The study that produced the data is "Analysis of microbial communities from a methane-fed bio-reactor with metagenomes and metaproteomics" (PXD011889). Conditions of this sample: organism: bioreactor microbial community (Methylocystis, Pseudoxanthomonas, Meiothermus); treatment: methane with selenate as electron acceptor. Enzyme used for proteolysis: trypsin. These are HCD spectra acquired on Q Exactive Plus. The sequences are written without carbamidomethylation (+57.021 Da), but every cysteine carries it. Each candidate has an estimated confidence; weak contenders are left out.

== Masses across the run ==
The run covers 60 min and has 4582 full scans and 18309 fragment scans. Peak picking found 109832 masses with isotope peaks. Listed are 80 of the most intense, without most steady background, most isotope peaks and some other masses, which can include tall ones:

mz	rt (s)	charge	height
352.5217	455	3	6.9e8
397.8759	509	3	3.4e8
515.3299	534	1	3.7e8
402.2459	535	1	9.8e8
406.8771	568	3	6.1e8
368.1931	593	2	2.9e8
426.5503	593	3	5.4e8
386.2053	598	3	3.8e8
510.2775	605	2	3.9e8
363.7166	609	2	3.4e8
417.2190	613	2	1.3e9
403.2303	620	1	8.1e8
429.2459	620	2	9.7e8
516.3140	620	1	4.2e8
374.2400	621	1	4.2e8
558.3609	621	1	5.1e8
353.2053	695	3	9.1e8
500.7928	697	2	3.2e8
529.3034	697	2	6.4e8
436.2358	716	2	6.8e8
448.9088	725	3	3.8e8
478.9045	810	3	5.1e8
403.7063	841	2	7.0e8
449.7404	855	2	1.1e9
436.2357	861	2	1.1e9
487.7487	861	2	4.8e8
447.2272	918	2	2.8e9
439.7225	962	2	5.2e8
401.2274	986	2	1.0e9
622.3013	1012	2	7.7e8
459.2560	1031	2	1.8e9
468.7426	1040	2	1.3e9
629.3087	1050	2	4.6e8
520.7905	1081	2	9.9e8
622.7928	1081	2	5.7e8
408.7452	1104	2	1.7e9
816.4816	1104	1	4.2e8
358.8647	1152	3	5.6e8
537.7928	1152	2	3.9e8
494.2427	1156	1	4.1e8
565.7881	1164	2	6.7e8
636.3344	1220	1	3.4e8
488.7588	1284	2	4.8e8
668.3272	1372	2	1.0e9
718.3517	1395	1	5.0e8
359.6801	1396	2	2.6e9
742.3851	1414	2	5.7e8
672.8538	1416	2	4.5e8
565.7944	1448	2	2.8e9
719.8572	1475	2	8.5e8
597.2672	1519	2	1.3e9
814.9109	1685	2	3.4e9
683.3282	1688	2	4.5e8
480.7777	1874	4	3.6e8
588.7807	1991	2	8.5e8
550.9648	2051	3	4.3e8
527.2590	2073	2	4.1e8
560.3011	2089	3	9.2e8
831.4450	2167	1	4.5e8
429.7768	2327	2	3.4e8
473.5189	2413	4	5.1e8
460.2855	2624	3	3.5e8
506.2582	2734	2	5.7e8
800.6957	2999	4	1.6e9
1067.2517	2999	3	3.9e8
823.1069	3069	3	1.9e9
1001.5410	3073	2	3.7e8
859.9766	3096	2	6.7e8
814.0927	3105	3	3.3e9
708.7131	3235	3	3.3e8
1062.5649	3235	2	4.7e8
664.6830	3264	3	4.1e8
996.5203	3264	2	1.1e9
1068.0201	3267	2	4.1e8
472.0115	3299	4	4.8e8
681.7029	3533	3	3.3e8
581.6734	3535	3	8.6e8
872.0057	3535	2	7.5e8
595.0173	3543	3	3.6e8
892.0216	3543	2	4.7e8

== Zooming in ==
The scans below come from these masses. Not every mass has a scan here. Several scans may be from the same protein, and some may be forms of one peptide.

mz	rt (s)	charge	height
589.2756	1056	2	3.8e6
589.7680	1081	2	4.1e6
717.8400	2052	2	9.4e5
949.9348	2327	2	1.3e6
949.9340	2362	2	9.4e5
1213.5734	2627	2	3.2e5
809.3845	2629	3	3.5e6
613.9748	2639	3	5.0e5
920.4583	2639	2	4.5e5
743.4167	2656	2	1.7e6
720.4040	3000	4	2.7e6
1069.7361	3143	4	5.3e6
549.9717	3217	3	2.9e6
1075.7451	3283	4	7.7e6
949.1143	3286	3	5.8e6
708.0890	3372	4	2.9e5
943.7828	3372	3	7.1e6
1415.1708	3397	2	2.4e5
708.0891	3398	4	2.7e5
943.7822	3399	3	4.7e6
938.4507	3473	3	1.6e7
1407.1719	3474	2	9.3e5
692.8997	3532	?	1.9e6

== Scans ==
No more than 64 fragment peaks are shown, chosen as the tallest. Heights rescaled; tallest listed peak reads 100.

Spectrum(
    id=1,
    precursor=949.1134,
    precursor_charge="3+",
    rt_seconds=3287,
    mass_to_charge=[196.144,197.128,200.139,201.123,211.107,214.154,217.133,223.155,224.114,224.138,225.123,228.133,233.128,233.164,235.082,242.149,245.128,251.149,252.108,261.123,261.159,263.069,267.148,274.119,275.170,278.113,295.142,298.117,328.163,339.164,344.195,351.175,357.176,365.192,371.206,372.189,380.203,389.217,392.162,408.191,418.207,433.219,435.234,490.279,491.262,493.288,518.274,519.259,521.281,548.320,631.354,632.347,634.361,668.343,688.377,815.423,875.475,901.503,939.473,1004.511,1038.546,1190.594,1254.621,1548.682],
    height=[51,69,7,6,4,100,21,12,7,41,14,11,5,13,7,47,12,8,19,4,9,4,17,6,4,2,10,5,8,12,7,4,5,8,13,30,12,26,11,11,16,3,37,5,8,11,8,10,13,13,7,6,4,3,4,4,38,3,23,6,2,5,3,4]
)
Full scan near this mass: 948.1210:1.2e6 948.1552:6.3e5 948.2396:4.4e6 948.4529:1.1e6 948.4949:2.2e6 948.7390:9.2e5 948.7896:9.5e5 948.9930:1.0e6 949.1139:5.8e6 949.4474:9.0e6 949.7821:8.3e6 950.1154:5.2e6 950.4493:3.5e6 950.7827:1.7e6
ID: QLFFLGVNHICM[Oxidation]DWEPFM[Oxidation]LPYR, 90%
Interpreted peaks:
  214.154 a2
  242.149 b2
  224.138 b2-H2O
  875.475 y7-CH4SO
  435.234 y3
  372.189 b3-NH3
  389.217 b3
  939.473 y7
  217.133 int(PF-CO)
  252.108 int(NH)
  267.148 int(FF-CO)
  418.207 y3-NH3
  225.123 b2-NH3
  371.206 b3-H2O
  233.164 int(LF-CO)
  548.320 y4
  245.128 int(PF)
  223.155 int(HI-CO)
  392.162 int(PFM[Oxidation])
  519.259 b4-NH3
  295.142 int(FF)
  261.159 int(LF)
  518.274 b4-H2O
  365.192 int(NHI)
  251.149 int(HI)
  224.114 int(NH-CO)
  631.354 b5-H2O
  1004.511 y8-CH4SO
  274.119 int(IC)
  632.347 b5-NH3
  233.128 int(PY-CO)
  1190.594 y9-CH4SO
  351.175 int(VNH)
  261.123 int(PY)
  263.069 int(M[Oxidation]D)
  688.377 b6-H2O
  1038.546 b9-H2O

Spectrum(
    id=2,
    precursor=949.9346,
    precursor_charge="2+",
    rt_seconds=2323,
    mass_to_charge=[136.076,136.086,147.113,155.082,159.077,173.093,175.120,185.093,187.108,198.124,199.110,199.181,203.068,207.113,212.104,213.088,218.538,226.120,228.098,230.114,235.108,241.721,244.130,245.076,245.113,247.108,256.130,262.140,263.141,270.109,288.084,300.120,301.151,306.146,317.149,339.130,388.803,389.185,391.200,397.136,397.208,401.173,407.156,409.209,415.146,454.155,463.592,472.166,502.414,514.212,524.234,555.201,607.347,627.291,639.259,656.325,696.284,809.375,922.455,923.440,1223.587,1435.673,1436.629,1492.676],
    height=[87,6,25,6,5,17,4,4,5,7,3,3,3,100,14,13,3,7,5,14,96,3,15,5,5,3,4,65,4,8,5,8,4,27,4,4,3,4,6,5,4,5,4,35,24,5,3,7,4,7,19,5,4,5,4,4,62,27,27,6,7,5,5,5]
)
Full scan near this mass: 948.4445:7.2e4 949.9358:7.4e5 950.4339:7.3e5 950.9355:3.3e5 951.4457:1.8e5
ID: AYATGPDSDVLIGDDFN[Deamidated]K, 98%
Interpreted peaks:
  207.113 a2
  235.108 b2
  136.076 imm Y
  262.140 y2
  696.284 y6
  409.209 y3
  922.455 y8
  809.375 y7
  306.146 b3
  147.113 y1
  415.146 int(PDSD)
  524.234 y4
  173.093 int(AT)
  244.130 y2-H2O
  212.104 int(ATG-H2O)
  230.114 int(ATG)
  213.088 int(PD)
  270.109 int(GPD)
  300.120 int(PDS)
  1223.587 y11
  514.212 int(PDSDV)
  155.082 int(GP)
  391.200 y3-H2O
  1435.673 y13
  1492.676 y14
  245.113 y2-NH3
  288.084 int(GDD)
  159.077 int(TG)
  185.093 int(PD-CO)
  389.185 b4-H2O
  256.130 int(TGP)
  639.259 y5
  203.068 int(DS)

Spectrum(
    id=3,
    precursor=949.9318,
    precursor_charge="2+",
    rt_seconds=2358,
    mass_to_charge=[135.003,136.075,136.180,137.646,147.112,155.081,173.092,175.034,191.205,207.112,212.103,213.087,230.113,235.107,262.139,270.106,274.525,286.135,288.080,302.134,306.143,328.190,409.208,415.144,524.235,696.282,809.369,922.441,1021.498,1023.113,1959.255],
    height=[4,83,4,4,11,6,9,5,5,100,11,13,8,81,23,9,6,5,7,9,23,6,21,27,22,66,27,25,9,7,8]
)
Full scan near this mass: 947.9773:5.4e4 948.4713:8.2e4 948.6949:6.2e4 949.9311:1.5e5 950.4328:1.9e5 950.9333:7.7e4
The same precursor as scan 2. The peaks in common include that scan's b3, y1, y2, y3, y4, y6, y7 and y8.
ID: AYATGPDSDVLIGDDFN[Deamidated]K, 99%
Interpreted peaks:
  207.112 a2
  136.075 imm Y
  235.107 b2
  696.282 y6
  415.144 int(PDSD)
  809.369 y7
  922.441 y8
  262.139 y2
  306.143 b3
  524.235 y4
  409.208 y3
  213.087 int(PD)
  147.112 y1
  212.103 int(ATG-H2O)
  270.106 int(GPD)
  173.092 int(AT)
  302.134 int(SDV)
  230.113 int(ATG)
  288.080 int(GDD)
  155.081 int(GP)

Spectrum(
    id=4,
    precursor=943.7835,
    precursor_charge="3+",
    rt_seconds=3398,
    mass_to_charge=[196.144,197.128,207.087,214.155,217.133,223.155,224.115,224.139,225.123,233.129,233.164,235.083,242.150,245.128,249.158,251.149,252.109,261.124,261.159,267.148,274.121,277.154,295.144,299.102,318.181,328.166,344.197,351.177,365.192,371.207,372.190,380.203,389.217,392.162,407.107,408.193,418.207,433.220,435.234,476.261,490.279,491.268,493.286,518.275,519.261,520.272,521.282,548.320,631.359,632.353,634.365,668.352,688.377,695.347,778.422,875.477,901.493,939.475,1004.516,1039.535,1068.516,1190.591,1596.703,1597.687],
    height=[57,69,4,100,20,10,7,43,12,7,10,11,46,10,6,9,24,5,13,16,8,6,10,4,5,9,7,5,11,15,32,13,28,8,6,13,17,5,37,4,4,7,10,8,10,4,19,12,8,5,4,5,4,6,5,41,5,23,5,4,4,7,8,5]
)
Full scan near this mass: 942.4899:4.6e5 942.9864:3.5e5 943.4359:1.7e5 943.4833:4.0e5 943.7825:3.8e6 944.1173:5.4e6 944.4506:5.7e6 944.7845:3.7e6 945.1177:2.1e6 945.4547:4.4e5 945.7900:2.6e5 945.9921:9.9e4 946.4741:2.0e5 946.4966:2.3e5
Against scan 1, the neutral mass is about 15.99 Da lighter. The peaks in common include scan 1's b2, b3, y3, y4 and y7.
ID: QLFFLGVNHICMDWEPFM[Oxidation]LPYR, 90%
Interpreted peaks:
  214.155 a2
  242.150 b2
  224.139 b2-H2O
  875.477 y7-CH4SO
  435.234 y3
  372.190 b3-NH3
  389.217 b3
  252.109 int(NH)
  939.475 y7
  217.133 int(PF-CO)
  418.207 y3-NH3
  267.148 int(FF-CO)
  371.207 b3-H2O
  261.159 int(LF)
  408.193 int(FM[Oxidation]L)
  225.123 b2-NH3
  548.320 y4
  365.192 int(NHI)
  245.128 int(PF)
  223.155 int(HI-CO)
  519.261 b4-NH3
  295.144 int(FF)
  233.164 int(LF-CO)
  251.149 int(HI)
  1596.703 y12-CH4SO
  518.275 b4-H2O
  392.162 int(PFM[Oxidation])
  631.359 b5-H2O
  274.121 int(IC)
  224.115 int(NH-CO)
  1190.591 y9-CH4SO
  233.129 int(M[Oxidation]L-CO)
  407.107 int(CMD)
  695.347 y5
  1004.516 y8-CH4SO
  318.181 int(FLG)
  261.124 int(M[Oxidation]L)
  901.493 b8-H2O
  778.422 y6-CH4SO
  351.177 int(VNH)
  1068.516 y8
  688.377 b6-H2O
  1039.535 b9-NH3
  520.272 b9-NH3++

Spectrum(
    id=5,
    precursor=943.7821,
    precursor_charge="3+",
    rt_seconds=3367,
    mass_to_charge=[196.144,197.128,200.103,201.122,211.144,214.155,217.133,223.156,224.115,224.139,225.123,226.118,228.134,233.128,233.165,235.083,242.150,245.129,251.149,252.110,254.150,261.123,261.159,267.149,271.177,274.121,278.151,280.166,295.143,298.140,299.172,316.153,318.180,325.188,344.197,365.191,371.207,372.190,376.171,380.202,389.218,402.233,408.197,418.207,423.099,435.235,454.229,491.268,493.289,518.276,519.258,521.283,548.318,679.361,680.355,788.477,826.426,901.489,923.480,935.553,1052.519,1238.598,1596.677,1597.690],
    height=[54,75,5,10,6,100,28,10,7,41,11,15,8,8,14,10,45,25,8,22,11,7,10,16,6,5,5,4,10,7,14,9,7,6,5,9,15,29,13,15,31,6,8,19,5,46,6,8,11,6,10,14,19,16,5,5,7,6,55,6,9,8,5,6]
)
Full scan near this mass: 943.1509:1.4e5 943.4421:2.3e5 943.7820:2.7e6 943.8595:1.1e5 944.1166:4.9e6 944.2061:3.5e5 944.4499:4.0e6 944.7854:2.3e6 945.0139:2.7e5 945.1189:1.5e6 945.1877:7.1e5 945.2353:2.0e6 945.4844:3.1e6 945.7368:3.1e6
Same precursor as scan 4. A modification may sit on another residue here, which would move the fragments between the two sites. Recurring here: that scan's b2, b3, y3 and y4.
ID: QLFFLGVNHICM[Oxidation]DWEPFMLPYR, 90%
Interpreted peaks:
  214.155 a2
  923.480 y7
  435.235 y3
  242.150 b2
  224.139 b2-H2O
  389.218 b3
  372.190 b3-NH3
  217.133 int(PF-CO)
  245.129 int(PF)
  252.110 int(NH)
  548.318 y4
  418.207 y3-NH3
  679.361 y5
  267.149 int(FF-CO)
  371.207 b3-H2O
  233.165 int(LF-CO)
  376.171 int(PFM)
  225.123 b2-NH3
  295.143 int(FF)
  261.159 int(LF)
  519.258 b4-NH3
  223.156 int(HI-CO)
  1052.519 y8
  365.191 int(NHI)
  1238.598 y9
  251.149 int(HI)
  408.197 int(GVNH)
  233.128 int(PY-CO)
  826.426 y6
  224.115 int(NH-CO)
  261.123 int(PY)
  318.180 int(FLG)
  901.489 b8-H2O
  211.144 int(LP)
  518.276 b4-H2O
  423.099 int(CM[Oxidation]D)
  274.121 int(IC)

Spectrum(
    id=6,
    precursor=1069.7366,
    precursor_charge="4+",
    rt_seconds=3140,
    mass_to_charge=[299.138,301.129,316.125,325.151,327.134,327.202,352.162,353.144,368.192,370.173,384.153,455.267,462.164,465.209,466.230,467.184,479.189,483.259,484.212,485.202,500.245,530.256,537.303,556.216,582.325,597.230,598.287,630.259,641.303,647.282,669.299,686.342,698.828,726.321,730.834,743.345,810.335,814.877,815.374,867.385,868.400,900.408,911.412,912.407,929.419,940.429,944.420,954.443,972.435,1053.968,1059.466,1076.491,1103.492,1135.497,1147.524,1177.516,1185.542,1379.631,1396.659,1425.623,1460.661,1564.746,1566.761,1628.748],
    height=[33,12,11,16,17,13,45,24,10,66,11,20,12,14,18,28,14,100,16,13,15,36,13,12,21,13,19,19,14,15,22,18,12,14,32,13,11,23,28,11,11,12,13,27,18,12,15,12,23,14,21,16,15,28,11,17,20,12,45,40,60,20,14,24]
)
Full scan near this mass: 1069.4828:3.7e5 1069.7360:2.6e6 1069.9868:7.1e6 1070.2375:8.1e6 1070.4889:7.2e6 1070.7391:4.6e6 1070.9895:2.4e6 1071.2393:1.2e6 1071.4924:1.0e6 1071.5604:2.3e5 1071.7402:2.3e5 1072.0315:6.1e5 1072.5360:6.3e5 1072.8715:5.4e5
ID: IGGGTNWGWFAYDPGTNLIYYGSGNPAPWN[Deamidated]ETMRPGDNK at M+1, 25%; alternatively IGGGTNWGWFAYDPGTNLIYYGSGN[Deamidated]PAPWNETMRPGDNK at M+1, 20%; alternatively IGGGTNWGWFAYDPGTN[Deamidated]LIYYGSGNPAPWNETMRPGDNK at M+1, 10%; alternatively something unlisted, 45%
Interpreted peaks, taking the likeliest candidate:
  1425.623 b13
  530.256 y5
  912.407 b9-H2O M+1
  669.299 b7-NH3
  1059.466 b10-NH3
  929.419 b9
  1076.491 b10
  500.245 b6
  726.321 b8-NH3
  911.412 b9-H2O
  743.345 b8
  1147.524 b11
  368.192 b5-H2O

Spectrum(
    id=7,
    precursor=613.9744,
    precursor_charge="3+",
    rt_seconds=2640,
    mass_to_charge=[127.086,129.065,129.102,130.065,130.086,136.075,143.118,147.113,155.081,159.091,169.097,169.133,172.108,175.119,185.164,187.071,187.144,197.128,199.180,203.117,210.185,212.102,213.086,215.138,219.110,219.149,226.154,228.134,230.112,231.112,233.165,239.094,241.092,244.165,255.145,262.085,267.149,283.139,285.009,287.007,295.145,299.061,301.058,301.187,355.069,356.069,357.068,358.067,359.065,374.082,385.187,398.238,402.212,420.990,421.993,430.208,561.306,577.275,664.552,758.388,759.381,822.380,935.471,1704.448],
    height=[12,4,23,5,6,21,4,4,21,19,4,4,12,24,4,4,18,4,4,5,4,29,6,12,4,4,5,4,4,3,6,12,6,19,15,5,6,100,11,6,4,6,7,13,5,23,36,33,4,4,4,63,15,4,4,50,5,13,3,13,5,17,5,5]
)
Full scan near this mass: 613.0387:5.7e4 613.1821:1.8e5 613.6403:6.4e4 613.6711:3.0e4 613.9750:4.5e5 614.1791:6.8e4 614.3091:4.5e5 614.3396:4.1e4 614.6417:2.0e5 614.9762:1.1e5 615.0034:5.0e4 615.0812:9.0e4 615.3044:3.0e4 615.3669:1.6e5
ID: [Delta:H(2)C(2)]-AGQFFVGATLNM[Oxidation]YPGPK, 90%
Interpreted peaks:
  283.139 b3
  398.238 y4
  430.208 b4
  212.102 int(GAT-H2O)
  129.102 y1-H2O
  155.081 b2
  136.075 imm Y
  244.165 y2
  187.144 int(TL-CO)
  822.380 y7
  402.212 a4
  255.145 a3
  301.187 y3
  577.275 b5
  215.138 int(TL)
  127.086 a2
  267.149 int(FF-CO)
  130.086 y1-NH3
  226.154 y2-H2O
  262.085 int(NM[Oxidation])
  561.306 y5
  935.471 y8
  197.128 int(TL-H2O)
  230.112 int(GAT)
  129.065 int(GA)
  295.145 int(FF)
  228.134 int(LN)
  147.113 y1

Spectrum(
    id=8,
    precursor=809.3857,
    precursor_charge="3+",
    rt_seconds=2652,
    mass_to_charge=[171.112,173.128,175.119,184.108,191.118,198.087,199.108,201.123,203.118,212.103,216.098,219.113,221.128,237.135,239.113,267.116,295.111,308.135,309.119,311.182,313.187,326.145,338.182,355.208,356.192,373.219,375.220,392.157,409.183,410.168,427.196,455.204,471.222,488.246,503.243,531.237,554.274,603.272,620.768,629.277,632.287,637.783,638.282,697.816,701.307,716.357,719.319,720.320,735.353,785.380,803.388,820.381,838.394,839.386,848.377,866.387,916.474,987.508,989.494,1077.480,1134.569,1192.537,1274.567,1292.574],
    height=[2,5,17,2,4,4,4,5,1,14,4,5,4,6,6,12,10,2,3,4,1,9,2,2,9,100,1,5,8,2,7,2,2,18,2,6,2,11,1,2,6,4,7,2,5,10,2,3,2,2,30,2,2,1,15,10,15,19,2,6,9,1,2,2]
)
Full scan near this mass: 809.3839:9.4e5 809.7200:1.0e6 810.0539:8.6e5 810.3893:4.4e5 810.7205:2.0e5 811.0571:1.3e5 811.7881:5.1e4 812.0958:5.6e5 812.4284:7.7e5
ID: MYVHTSFPNNTFALDLSDPTR, 99%
Interpreted peaks:
  373.219 y3
  803.388 y7
  987.508 y9
  488.246 y4
  175.119 y1
  848.377 b7-H2O
  916.474 y8
  212.103 int(PN)
  267.116 a2
  295.111 b2
  866.387 b7
  326.145 int(HTS)
  356.192 y3-NH3
  1134.569 y10
  638.282 b11-NH3++
  427.196 int(PNNT)
  632.287 b5
  237.135 int(VH)
  531.237 b4
  1077.480 b9
  239.113 int(HT)
  701.307 b6-H2O
  173.128 int(LS-CO)
  201.123 int(LS)
  219.113 int(FA)
  216.098 int(NT)
  198.087 int(NT-H2O)
  637.783 b11-H2O++
  199.108 int(PT)
  191.118 int(FA-CO)
  720.320 b12++
  355.208 y3-H2O
  719.319 b6
  338.182 int(VHT)
  503.243 a4
  838.394 a7
  785.380 y7-H2O
  171.112 int(PT-CO)
  308.135 int(HTS-H2O)
  184.108 int(PN-CO)
  1274.567 b11-H2O
  471.222 y4-NH3
  1292.574 b11

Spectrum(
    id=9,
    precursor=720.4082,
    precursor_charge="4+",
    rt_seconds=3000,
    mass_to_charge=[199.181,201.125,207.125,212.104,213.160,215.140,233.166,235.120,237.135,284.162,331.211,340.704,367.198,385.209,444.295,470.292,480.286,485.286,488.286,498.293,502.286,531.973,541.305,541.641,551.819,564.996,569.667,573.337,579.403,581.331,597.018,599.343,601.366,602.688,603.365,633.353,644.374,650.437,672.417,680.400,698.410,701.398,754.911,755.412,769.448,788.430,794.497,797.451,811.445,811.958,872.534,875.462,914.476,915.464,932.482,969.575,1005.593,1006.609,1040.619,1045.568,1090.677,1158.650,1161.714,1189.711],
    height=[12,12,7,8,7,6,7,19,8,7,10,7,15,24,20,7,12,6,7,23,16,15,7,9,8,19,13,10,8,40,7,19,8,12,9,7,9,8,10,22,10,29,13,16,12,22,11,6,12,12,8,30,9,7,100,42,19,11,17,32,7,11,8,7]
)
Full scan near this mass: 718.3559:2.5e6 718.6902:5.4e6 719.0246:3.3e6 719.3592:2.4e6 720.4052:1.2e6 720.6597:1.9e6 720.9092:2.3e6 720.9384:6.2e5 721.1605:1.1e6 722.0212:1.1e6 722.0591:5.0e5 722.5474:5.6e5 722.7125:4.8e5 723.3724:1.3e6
ID: [Delta:H(2)C(2)]-VGSTLTVAPHIYKDIVLIGSSGAELGVR, 40%; alternatively something unlisted, 60%
Interpreted peaks:
  932.482 y10
  1045.568 y11
  875.462 y9
  701.398 y7
  788.430 y8
  444.295 y4
  755.412 b14++ M+1
  754.911 b14++
  811.445 b15++
  1158.650 y12
  331.211 y3
  573.337 y5
  914.476 y10-H2O
  644.374 y6
  541.641 b15+++ M+1
  551.819 b11++
  541.305 b15+++
  915.464 y10-NH3
  633.353 b12++

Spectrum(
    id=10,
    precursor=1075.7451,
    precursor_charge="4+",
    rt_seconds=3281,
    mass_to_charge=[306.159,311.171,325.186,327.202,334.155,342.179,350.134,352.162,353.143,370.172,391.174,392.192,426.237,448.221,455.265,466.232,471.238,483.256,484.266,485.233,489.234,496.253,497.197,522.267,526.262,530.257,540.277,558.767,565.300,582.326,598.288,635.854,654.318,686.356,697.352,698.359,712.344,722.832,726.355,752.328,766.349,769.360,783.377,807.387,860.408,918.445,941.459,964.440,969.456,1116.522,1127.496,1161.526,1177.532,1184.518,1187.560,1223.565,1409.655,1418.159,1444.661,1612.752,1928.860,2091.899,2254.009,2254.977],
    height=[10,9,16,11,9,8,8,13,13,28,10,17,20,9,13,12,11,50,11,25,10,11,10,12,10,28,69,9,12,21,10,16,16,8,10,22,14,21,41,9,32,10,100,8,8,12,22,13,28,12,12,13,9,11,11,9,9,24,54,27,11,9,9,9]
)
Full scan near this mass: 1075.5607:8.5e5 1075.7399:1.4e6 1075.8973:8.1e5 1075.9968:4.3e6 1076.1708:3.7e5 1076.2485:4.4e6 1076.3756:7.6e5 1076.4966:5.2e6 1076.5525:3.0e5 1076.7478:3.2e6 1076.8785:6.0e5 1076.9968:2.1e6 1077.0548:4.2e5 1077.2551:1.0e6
ID: [Delta:H(2)C(2)]-IGGGTNWGWFAYDPGTNLIYYGSGNPAPWNETMRPGDNK, 35%; alternatively something unlisted, 65%
Interpreted peaks:
  1444.661 y12
  483.256 int(PGTNL)
  530.257 y5
  370.172 int(PGTN)
  1612.752 y14
  722.832 y12++
  712.344 b7
  964.440 y18++
  1161.526 y10
  1127.496 y20++
  918.445 y8
  526.262 b6
  391.174 int(GWF)
  769.360 b8
  752.328 b8-NH3
  2254.009 y20
  311.171 b4
  350.134 int(AYD)
  686.356 y6

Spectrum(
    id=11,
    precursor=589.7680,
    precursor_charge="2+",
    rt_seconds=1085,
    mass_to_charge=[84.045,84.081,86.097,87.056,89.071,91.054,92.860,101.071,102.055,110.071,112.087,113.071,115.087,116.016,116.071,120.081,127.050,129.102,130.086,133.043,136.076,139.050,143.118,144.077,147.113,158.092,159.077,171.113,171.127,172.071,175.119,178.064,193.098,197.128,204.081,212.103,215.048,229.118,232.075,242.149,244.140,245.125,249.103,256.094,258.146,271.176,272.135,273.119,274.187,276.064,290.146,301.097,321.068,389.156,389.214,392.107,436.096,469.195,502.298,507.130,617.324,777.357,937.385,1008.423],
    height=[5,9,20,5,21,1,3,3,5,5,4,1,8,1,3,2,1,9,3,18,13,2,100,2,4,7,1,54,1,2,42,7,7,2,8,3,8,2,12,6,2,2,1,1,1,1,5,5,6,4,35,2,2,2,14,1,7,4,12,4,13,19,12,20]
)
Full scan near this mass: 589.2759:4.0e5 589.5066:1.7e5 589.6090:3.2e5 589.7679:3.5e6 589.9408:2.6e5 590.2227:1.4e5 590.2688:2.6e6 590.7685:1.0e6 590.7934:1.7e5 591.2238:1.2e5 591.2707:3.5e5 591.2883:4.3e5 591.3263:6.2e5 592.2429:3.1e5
ID: AVACCDIVN[Deamidated]R, 99%
Interpreted peaks:
  143.118 a2
  171.113 b2
  175.119 y1
  290.146 y2
  1008.423 y8
  86.097 imm L/I
  777.357 y6
  133.043 imm C(cam)
  389.214 y3
  617.324 y5
  937.385 y7
  502.298 y4
  232.075 int(AC)
  204.081 int(AC-CO)
  436.096 int(CCD)
  158.092 y1-NH3
  242.149 b3
  272.135 y2-H2O
  273.119 y2-NH3
  112.087 imm R-NH3
  276.064 int(CD)
  469.195 y7++
  507.130 int(ACCD)
  321.068 int(CC)
  229.118 int(DI)
  392.107 int(ACC)

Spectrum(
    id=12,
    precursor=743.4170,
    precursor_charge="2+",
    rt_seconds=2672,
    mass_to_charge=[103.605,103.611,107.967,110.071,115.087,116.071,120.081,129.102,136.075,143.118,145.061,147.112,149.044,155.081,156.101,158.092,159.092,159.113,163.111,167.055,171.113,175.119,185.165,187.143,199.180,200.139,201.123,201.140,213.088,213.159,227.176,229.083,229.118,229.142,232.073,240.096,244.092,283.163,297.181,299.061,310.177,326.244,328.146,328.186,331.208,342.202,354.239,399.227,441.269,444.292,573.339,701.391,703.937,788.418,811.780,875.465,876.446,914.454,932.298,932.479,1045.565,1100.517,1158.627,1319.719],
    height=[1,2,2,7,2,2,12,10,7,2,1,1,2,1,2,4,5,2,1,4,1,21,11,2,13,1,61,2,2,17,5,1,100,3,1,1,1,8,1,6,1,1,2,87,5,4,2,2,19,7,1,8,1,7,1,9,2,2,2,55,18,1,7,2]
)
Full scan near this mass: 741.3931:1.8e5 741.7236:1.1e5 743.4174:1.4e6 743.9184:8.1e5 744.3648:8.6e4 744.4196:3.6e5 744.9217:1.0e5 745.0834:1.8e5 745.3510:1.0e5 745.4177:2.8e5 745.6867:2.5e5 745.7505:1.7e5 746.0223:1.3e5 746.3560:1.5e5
ID: DIVLIGSSGAELGVR, 99%
Interpreted peaks:
  229.118 b2
  328.186 b3
  201.123 a2
  932.479 y10
  175.119 y1
  441.269 b4
  1045.565 y11
  213.159 int(IV)
  199.180 int(LI-CO)
  185.165 int(IV-CO)
  875.465 y9
  701.391 y7
  444.292 y4
  788.418 y8
  331.208 y3
  227.176 int(LI)
  158.092 y1-NH3
  143.118 int(IG-CO)
  326.244 int(IVL)
  573.339 y5
  171.113 int(IG)
  310.177 b3-H2O
  145.061 int(GS)

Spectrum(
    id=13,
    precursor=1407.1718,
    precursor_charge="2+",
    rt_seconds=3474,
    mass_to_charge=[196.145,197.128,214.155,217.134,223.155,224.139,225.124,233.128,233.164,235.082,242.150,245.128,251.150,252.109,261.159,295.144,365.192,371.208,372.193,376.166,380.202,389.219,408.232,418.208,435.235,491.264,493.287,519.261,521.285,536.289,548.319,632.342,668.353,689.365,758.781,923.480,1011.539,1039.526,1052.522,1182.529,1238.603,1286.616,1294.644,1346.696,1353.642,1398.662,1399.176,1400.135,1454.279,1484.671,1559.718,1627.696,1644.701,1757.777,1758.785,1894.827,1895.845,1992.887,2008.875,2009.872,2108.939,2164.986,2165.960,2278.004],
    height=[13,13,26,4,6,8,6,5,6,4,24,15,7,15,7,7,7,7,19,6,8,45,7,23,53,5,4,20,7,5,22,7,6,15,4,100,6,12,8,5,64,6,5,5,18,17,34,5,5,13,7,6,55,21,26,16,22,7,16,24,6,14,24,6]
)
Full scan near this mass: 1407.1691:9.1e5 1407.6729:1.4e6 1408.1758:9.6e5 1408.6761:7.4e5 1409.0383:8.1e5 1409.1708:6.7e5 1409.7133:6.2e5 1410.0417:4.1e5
Against scan 5, this peptide measures about 16.00 Da lighter. Recurring here: that scan's b2, b3, y3, y4, y7, y8 and y9.
ID: QLFFLGVNHICMDWEPFMLPYR, 99%
Interpreted peaks:
  923.480 y7
  1238.603 y9
  1644.701 y12
  435.235 y3
  389.219 b3
  214.155 a2
  1758.785 y13 M+1
  2009.872 y15 M+1
  242.150 b2
  418.208 y3-NH3
  548.319 y4
  1895.845 y14 M+1
  1757.777 y13
  519.261 b4-NH3
  372.193 b3-NH3
  1353.642 y10
  1398.662 precursor-NH3++
  2008.875 y15
  1894.827 y14
  252.109 int(NH)
  689.365 b6-NH3
  245.128 int(PF)
  2164.986 y17
  1484.671 y11
  1039.526 b9-NH3
  224.139 b2-H2O
  1052.522 y8
  295.144 int(FF)
  632.342 b5-NH3
  251.150 int(HI)
  261.159 int(LF)
  408.232 int(LFF)
  365.192 int(NHI)
  371.208 b3-H2O
  225.124 b2-NH3
  1286.616 y20++
  233.164 int(LF-CO)
  223.155 int(HI-CO)
  536.289 b4
  217.134 int(PF-CO)

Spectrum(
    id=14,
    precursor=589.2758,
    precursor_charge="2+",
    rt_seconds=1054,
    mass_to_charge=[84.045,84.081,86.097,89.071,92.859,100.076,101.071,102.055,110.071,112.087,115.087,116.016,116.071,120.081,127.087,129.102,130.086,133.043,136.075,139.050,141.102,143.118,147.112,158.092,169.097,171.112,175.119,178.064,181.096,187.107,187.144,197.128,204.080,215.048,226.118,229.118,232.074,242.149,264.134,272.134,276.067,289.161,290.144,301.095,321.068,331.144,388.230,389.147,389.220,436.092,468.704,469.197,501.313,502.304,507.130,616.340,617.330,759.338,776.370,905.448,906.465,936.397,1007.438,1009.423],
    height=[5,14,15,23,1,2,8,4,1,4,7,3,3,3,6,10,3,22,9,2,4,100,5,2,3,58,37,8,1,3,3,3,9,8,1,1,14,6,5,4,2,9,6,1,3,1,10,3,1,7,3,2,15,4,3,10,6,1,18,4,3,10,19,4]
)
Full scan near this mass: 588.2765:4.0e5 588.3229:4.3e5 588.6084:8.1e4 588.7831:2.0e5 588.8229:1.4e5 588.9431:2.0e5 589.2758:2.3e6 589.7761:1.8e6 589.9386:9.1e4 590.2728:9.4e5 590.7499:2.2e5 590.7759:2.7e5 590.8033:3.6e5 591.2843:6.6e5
Against scan 11, this peptide measures about 0.98 Da lighter. The peaks in common include scan 11's b2, b3 and y1. Shifted by that mass: that scan's y2 to 289.161, y3 to 388.230, y4 to 501.313, y5 to 616.340, y6 to 776.370.
ID: AVACCDIVNR, 99%
Interpreted peaks:
  143.118 a2
  171.112 b2
  175.119 y1
  133.043 imm C(cam)
  1007.438 y8
  776.370 y6
  501.313 y4
  86.097 imm L/I
  232.074 int(AC)
  388.230 y3
  936.397 y7
  616.340 y5
  289.161 y2
  204.080 int(AC-CO)
  436.092 int(CCD)
  242.149 b3
  272.134 y2-NH3
  112.087 imm R-NH3
  468.704 y7++
  507.130 int(ACCD)
  389.147 int(CDI)
  321.068 int(CC)
  158.092 y1-NH3
  276.067 int(CD)
  331.144 int(VAC)
  759.338 y6-NH3
  229.118 int(DI)

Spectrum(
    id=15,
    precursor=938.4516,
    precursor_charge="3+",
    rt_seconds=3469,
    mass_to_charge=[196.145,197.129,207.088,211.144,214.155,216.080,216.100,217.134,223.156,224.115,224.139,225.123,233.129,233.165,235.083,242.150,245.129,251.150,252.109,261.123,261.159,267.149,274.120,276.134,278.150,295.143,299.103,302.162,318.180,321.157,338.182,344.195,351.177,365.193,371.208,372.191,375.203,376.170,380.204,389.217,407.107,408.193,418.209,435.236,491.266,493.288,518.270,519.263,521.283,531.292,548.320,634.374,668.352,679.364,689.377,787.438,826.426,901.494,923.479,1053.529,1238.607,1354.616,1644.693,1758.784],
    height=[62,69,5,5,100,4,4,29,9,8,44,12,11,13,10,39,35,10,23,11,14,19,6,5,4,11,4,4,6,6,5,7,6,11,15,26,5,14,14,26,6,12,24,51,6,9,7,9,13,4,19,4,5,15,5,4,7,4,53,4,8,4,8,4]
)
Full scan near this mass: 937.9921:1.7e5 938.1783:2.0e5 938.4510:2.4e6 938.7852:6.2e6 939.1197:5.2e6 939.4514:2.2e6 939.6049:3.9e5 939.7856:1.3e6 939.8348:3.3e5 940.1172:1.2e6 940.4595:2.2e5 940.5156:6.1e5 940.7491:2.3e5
The same neutral mass as scan 13, in a different charge state and at about the same time. Recurring here: that scan's b2, b3, y3, y4, y7, y9 and y12.
ID: QLFFLGVNHICMDWEPFMLPYR, 90%
Interpreted peaks:
  214.155 a2
  923.479 y7
  435.236 y3
  224.139 b2-H2O
  242.150 b2
  245.129 int(PF)
  217.134 int(PF-CO)
  389.217 b3
  372.191 b3-NH3
  418.209 y3-NH3
  252.109 int(NH)
  267.149 int(FF-CO)
  548.320 y4
  679.364 y5
  371.208 b3-H2O
  376.170 int(PFM)
  261.159 int(LF)
  233.165 int(LF-CO)
  225.123 b2-NH3
  295.143 int(FF)
  261.123 int(PY)
  233.129 int(PY-CO)
  365.193 int(NHI)
  251.150 int(HI)
  223.156 int(HI-CO)
  519.263 b4-NH3
  224.115 int(NH-CO)
  1238.607 y9
  1644.693 y12
  826.426 y6
  518.270 b4-H2O
  274.120 int(IC)
  351.177 int(VNH)
  407.107 int(CMD)
  318.180 int(FLG)
  321.157 y2-NH3
  689.377 b6-NH3
  338.182 y2
  211.144 int(LP)
  531.292 y4-NH3
  901.494 b8-H2O
  787.438 b7-H2O

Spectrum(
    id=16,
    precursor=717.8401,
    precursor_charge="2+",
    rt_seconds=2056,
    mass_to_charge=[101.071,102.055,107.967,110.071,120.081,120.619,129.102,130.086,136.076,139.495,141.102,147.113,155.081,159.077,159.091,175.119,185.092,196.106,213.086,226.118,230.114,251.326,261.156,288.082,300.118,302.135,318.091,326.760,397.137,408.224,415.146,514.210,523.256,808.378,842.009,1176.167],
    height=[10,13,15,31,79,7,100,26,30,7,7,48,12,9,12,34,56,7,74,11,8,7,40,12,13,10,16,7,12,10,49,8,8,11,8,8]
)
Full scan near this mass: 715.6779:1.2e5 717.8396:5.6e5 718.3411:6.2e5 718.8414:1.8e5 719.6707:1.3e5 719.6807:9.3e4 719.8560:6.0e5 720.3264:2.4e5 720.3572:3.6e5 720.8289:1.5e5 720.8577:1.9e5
ID: PDSDVLIGDDFNK, 99%
Interpreted peaks:
  129.102 y1-H2O
  120.081 imm F
  213.086 b2
  185.092 a2
  415.146 b4
  147.113 y1
  261.156 y2
  130.086 y1-NH3
  318.091 int(DSD)
  300.118 b3
  397.137 b4-H2O
  288.082 int(GDD)
  808.378 y7
  302.135 int(SDV)
  408.224 y3
  523.256 y4
  514.210 b5

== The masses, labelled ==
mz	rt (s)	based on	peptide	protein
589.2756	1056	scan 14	AVACCDIVNR	PQQ-dependent dehydrogenase, methanol/ethanol family (A0ABX6EHT5)
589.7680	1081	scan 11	AVACCDIVN[Deamidated]R	PQQ-dependent dehydrogenase, methanol/ethanol family (A0ABX6EHT5)
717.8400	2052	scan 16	PDSDVLIGDDFNK	PQQ-dependent dehydrogenase, methanol/ethanol family (A0ABX6EHT5)
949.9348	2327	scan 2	AYATGPDSDVLIGDDFN[Deamidated]K	PQQ-dependent dehydrogenase, methanol/ethanol family (A0ABX6EHT5)
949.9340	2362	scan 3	AYATGPDSDVLIGDDFN[Deamidated]K	PQQ-dependent dehydrogenase, methanol/ethanol family (A0ABX6EHT5)
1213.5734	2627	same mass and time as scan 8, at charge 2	MYVHTSFPNNTFALDLSDPTR	a variant or close relative of PQQ-dependent dehydrogenase, methanol/ethanol family (A0ABX6EHT5)
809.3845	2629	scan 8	MYVHTSFPNNTFALDLSDPTR	a variant or close relative of PQQ-dependent dehydrogenase, methanol/ethanol family (A0ABX6EHT5)
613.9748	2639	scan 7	[Delta:H(2)C(2)]-AGQFFVGATLNM[Oxidation]YPGPK	a variant or close relative of PQQ-dependent dehydrogenase, methanol/ethanol family (A0ABX6EHT5)
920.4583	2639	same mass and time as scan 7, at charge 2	[Delta:H(2)C(2)]-AGQFFVGATLNM[Oxidation]YPGPK	a variant or close relative of PQQ-dependent dehydrogenase, methanol/ethanol family (A0ABX6EHT5)
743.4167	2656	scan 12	DIVLIGSSGAELGVR	PQQ-dependent dehydrogenase, methanol/ethanol family (A0ABX6EHT5)
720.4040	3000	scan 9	[Delta:H(2)C(2)]-VGSTLTVAPHIYKDIVLIGSSGAELGVR (only a guess)	PQQ-dependent dehydrogenase, methanol/ethanol family (A0ABX6EHT5), if the peptide is right
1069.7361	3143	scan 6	IGGGTNWGWFAYDPGTNLIYYGSGNPAPWN[Deamidated]ETMRPGDNK at M+1 (only a guess)	a variant or close relative of PQQ-dependent dehydrogenase, methanol/ethanol family (A0ABX6EHT5), if the peptide is right
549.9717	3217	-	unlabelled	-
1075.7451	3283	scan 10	[Delta:H(2)C(2)]-IGGGTNWGWFAYDPGTNLIYYGSGNPAPWNETMRPGDNK (only a guess)	a variant or close relative of PQQ-dependent dehydrogenase, methanol/ethanol family (A0ABX6EHT5), if the peptide is right
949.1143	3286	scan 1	QLFFLGVNHICM[Oxidation]DWEPFM[Oxidation]LPYR	a variant or close relative of PQQ-dependent dehydrogenase, methanol/ethanol family (A0ABX6EHT5)
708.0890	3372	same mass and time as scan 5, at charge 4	QLFFLGVNHICM[Oxidation]DWEPFMLPYR	a variant or close relative of PQQ-dependent dehydrogenase, methanol/ethanol family (A0ABX6EHT5)
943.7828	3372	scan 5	QLFFLGVNHICM[Oxidation]DWEPFMLPYR	a variant or close relative of PQQ-dependent dehydrogenase, methanol/ethanol family (A0ABX6EHT5)
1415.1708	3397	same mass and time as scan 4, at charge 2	QLFFLGVNHICMDWEPFM[Oxidation]LPYR	a variant or close relative of PQQ-dependent dehydrogenase, methanol/ethanol family (A0ABX6EHT5)
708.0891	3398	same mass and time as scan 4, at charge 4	QLFFLGVNHICMDWEPFM[Oxidation]LPYR	a variant or close relative of PQQ-dependent dehydrogenase, methanol/ethanol family (A0ABX6EHT5)
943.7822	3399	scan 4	QLFFLGVNHICMDWEPFM[Oxidation]LPYR	a variant or close relative of PQQ-dependent dehydrogenase, methanol/ethanol family (A0ABX6EHT5)
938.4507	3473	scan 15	QLFFLGVNHICMDWEPFMLPYR	a variant or close relative of PQQ-dependent dehydrogenase, methanol/ethanol family (A0ABX6EHT5)
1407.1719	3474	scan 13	QLFFLGVNHICMDWEPFMLPYR	a variant or close relative of PQQ-dependent dehydrogenase, methanol/ethanol family (A0ABX6EHT5)
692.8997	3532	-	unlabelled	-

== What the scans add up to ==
- Scans 1, 2, 3, 4, 5, 7, 8, 11, 12, 13, 14, 15 and 16: 7 peptides of PQQ-dependent dehydrogenase, methanol/ethanol family (F7D13_08115, A0ABX6EHT5, Methylocystis rosea) or of its close relatives. Scans 6, 9 and 10 may belong here too.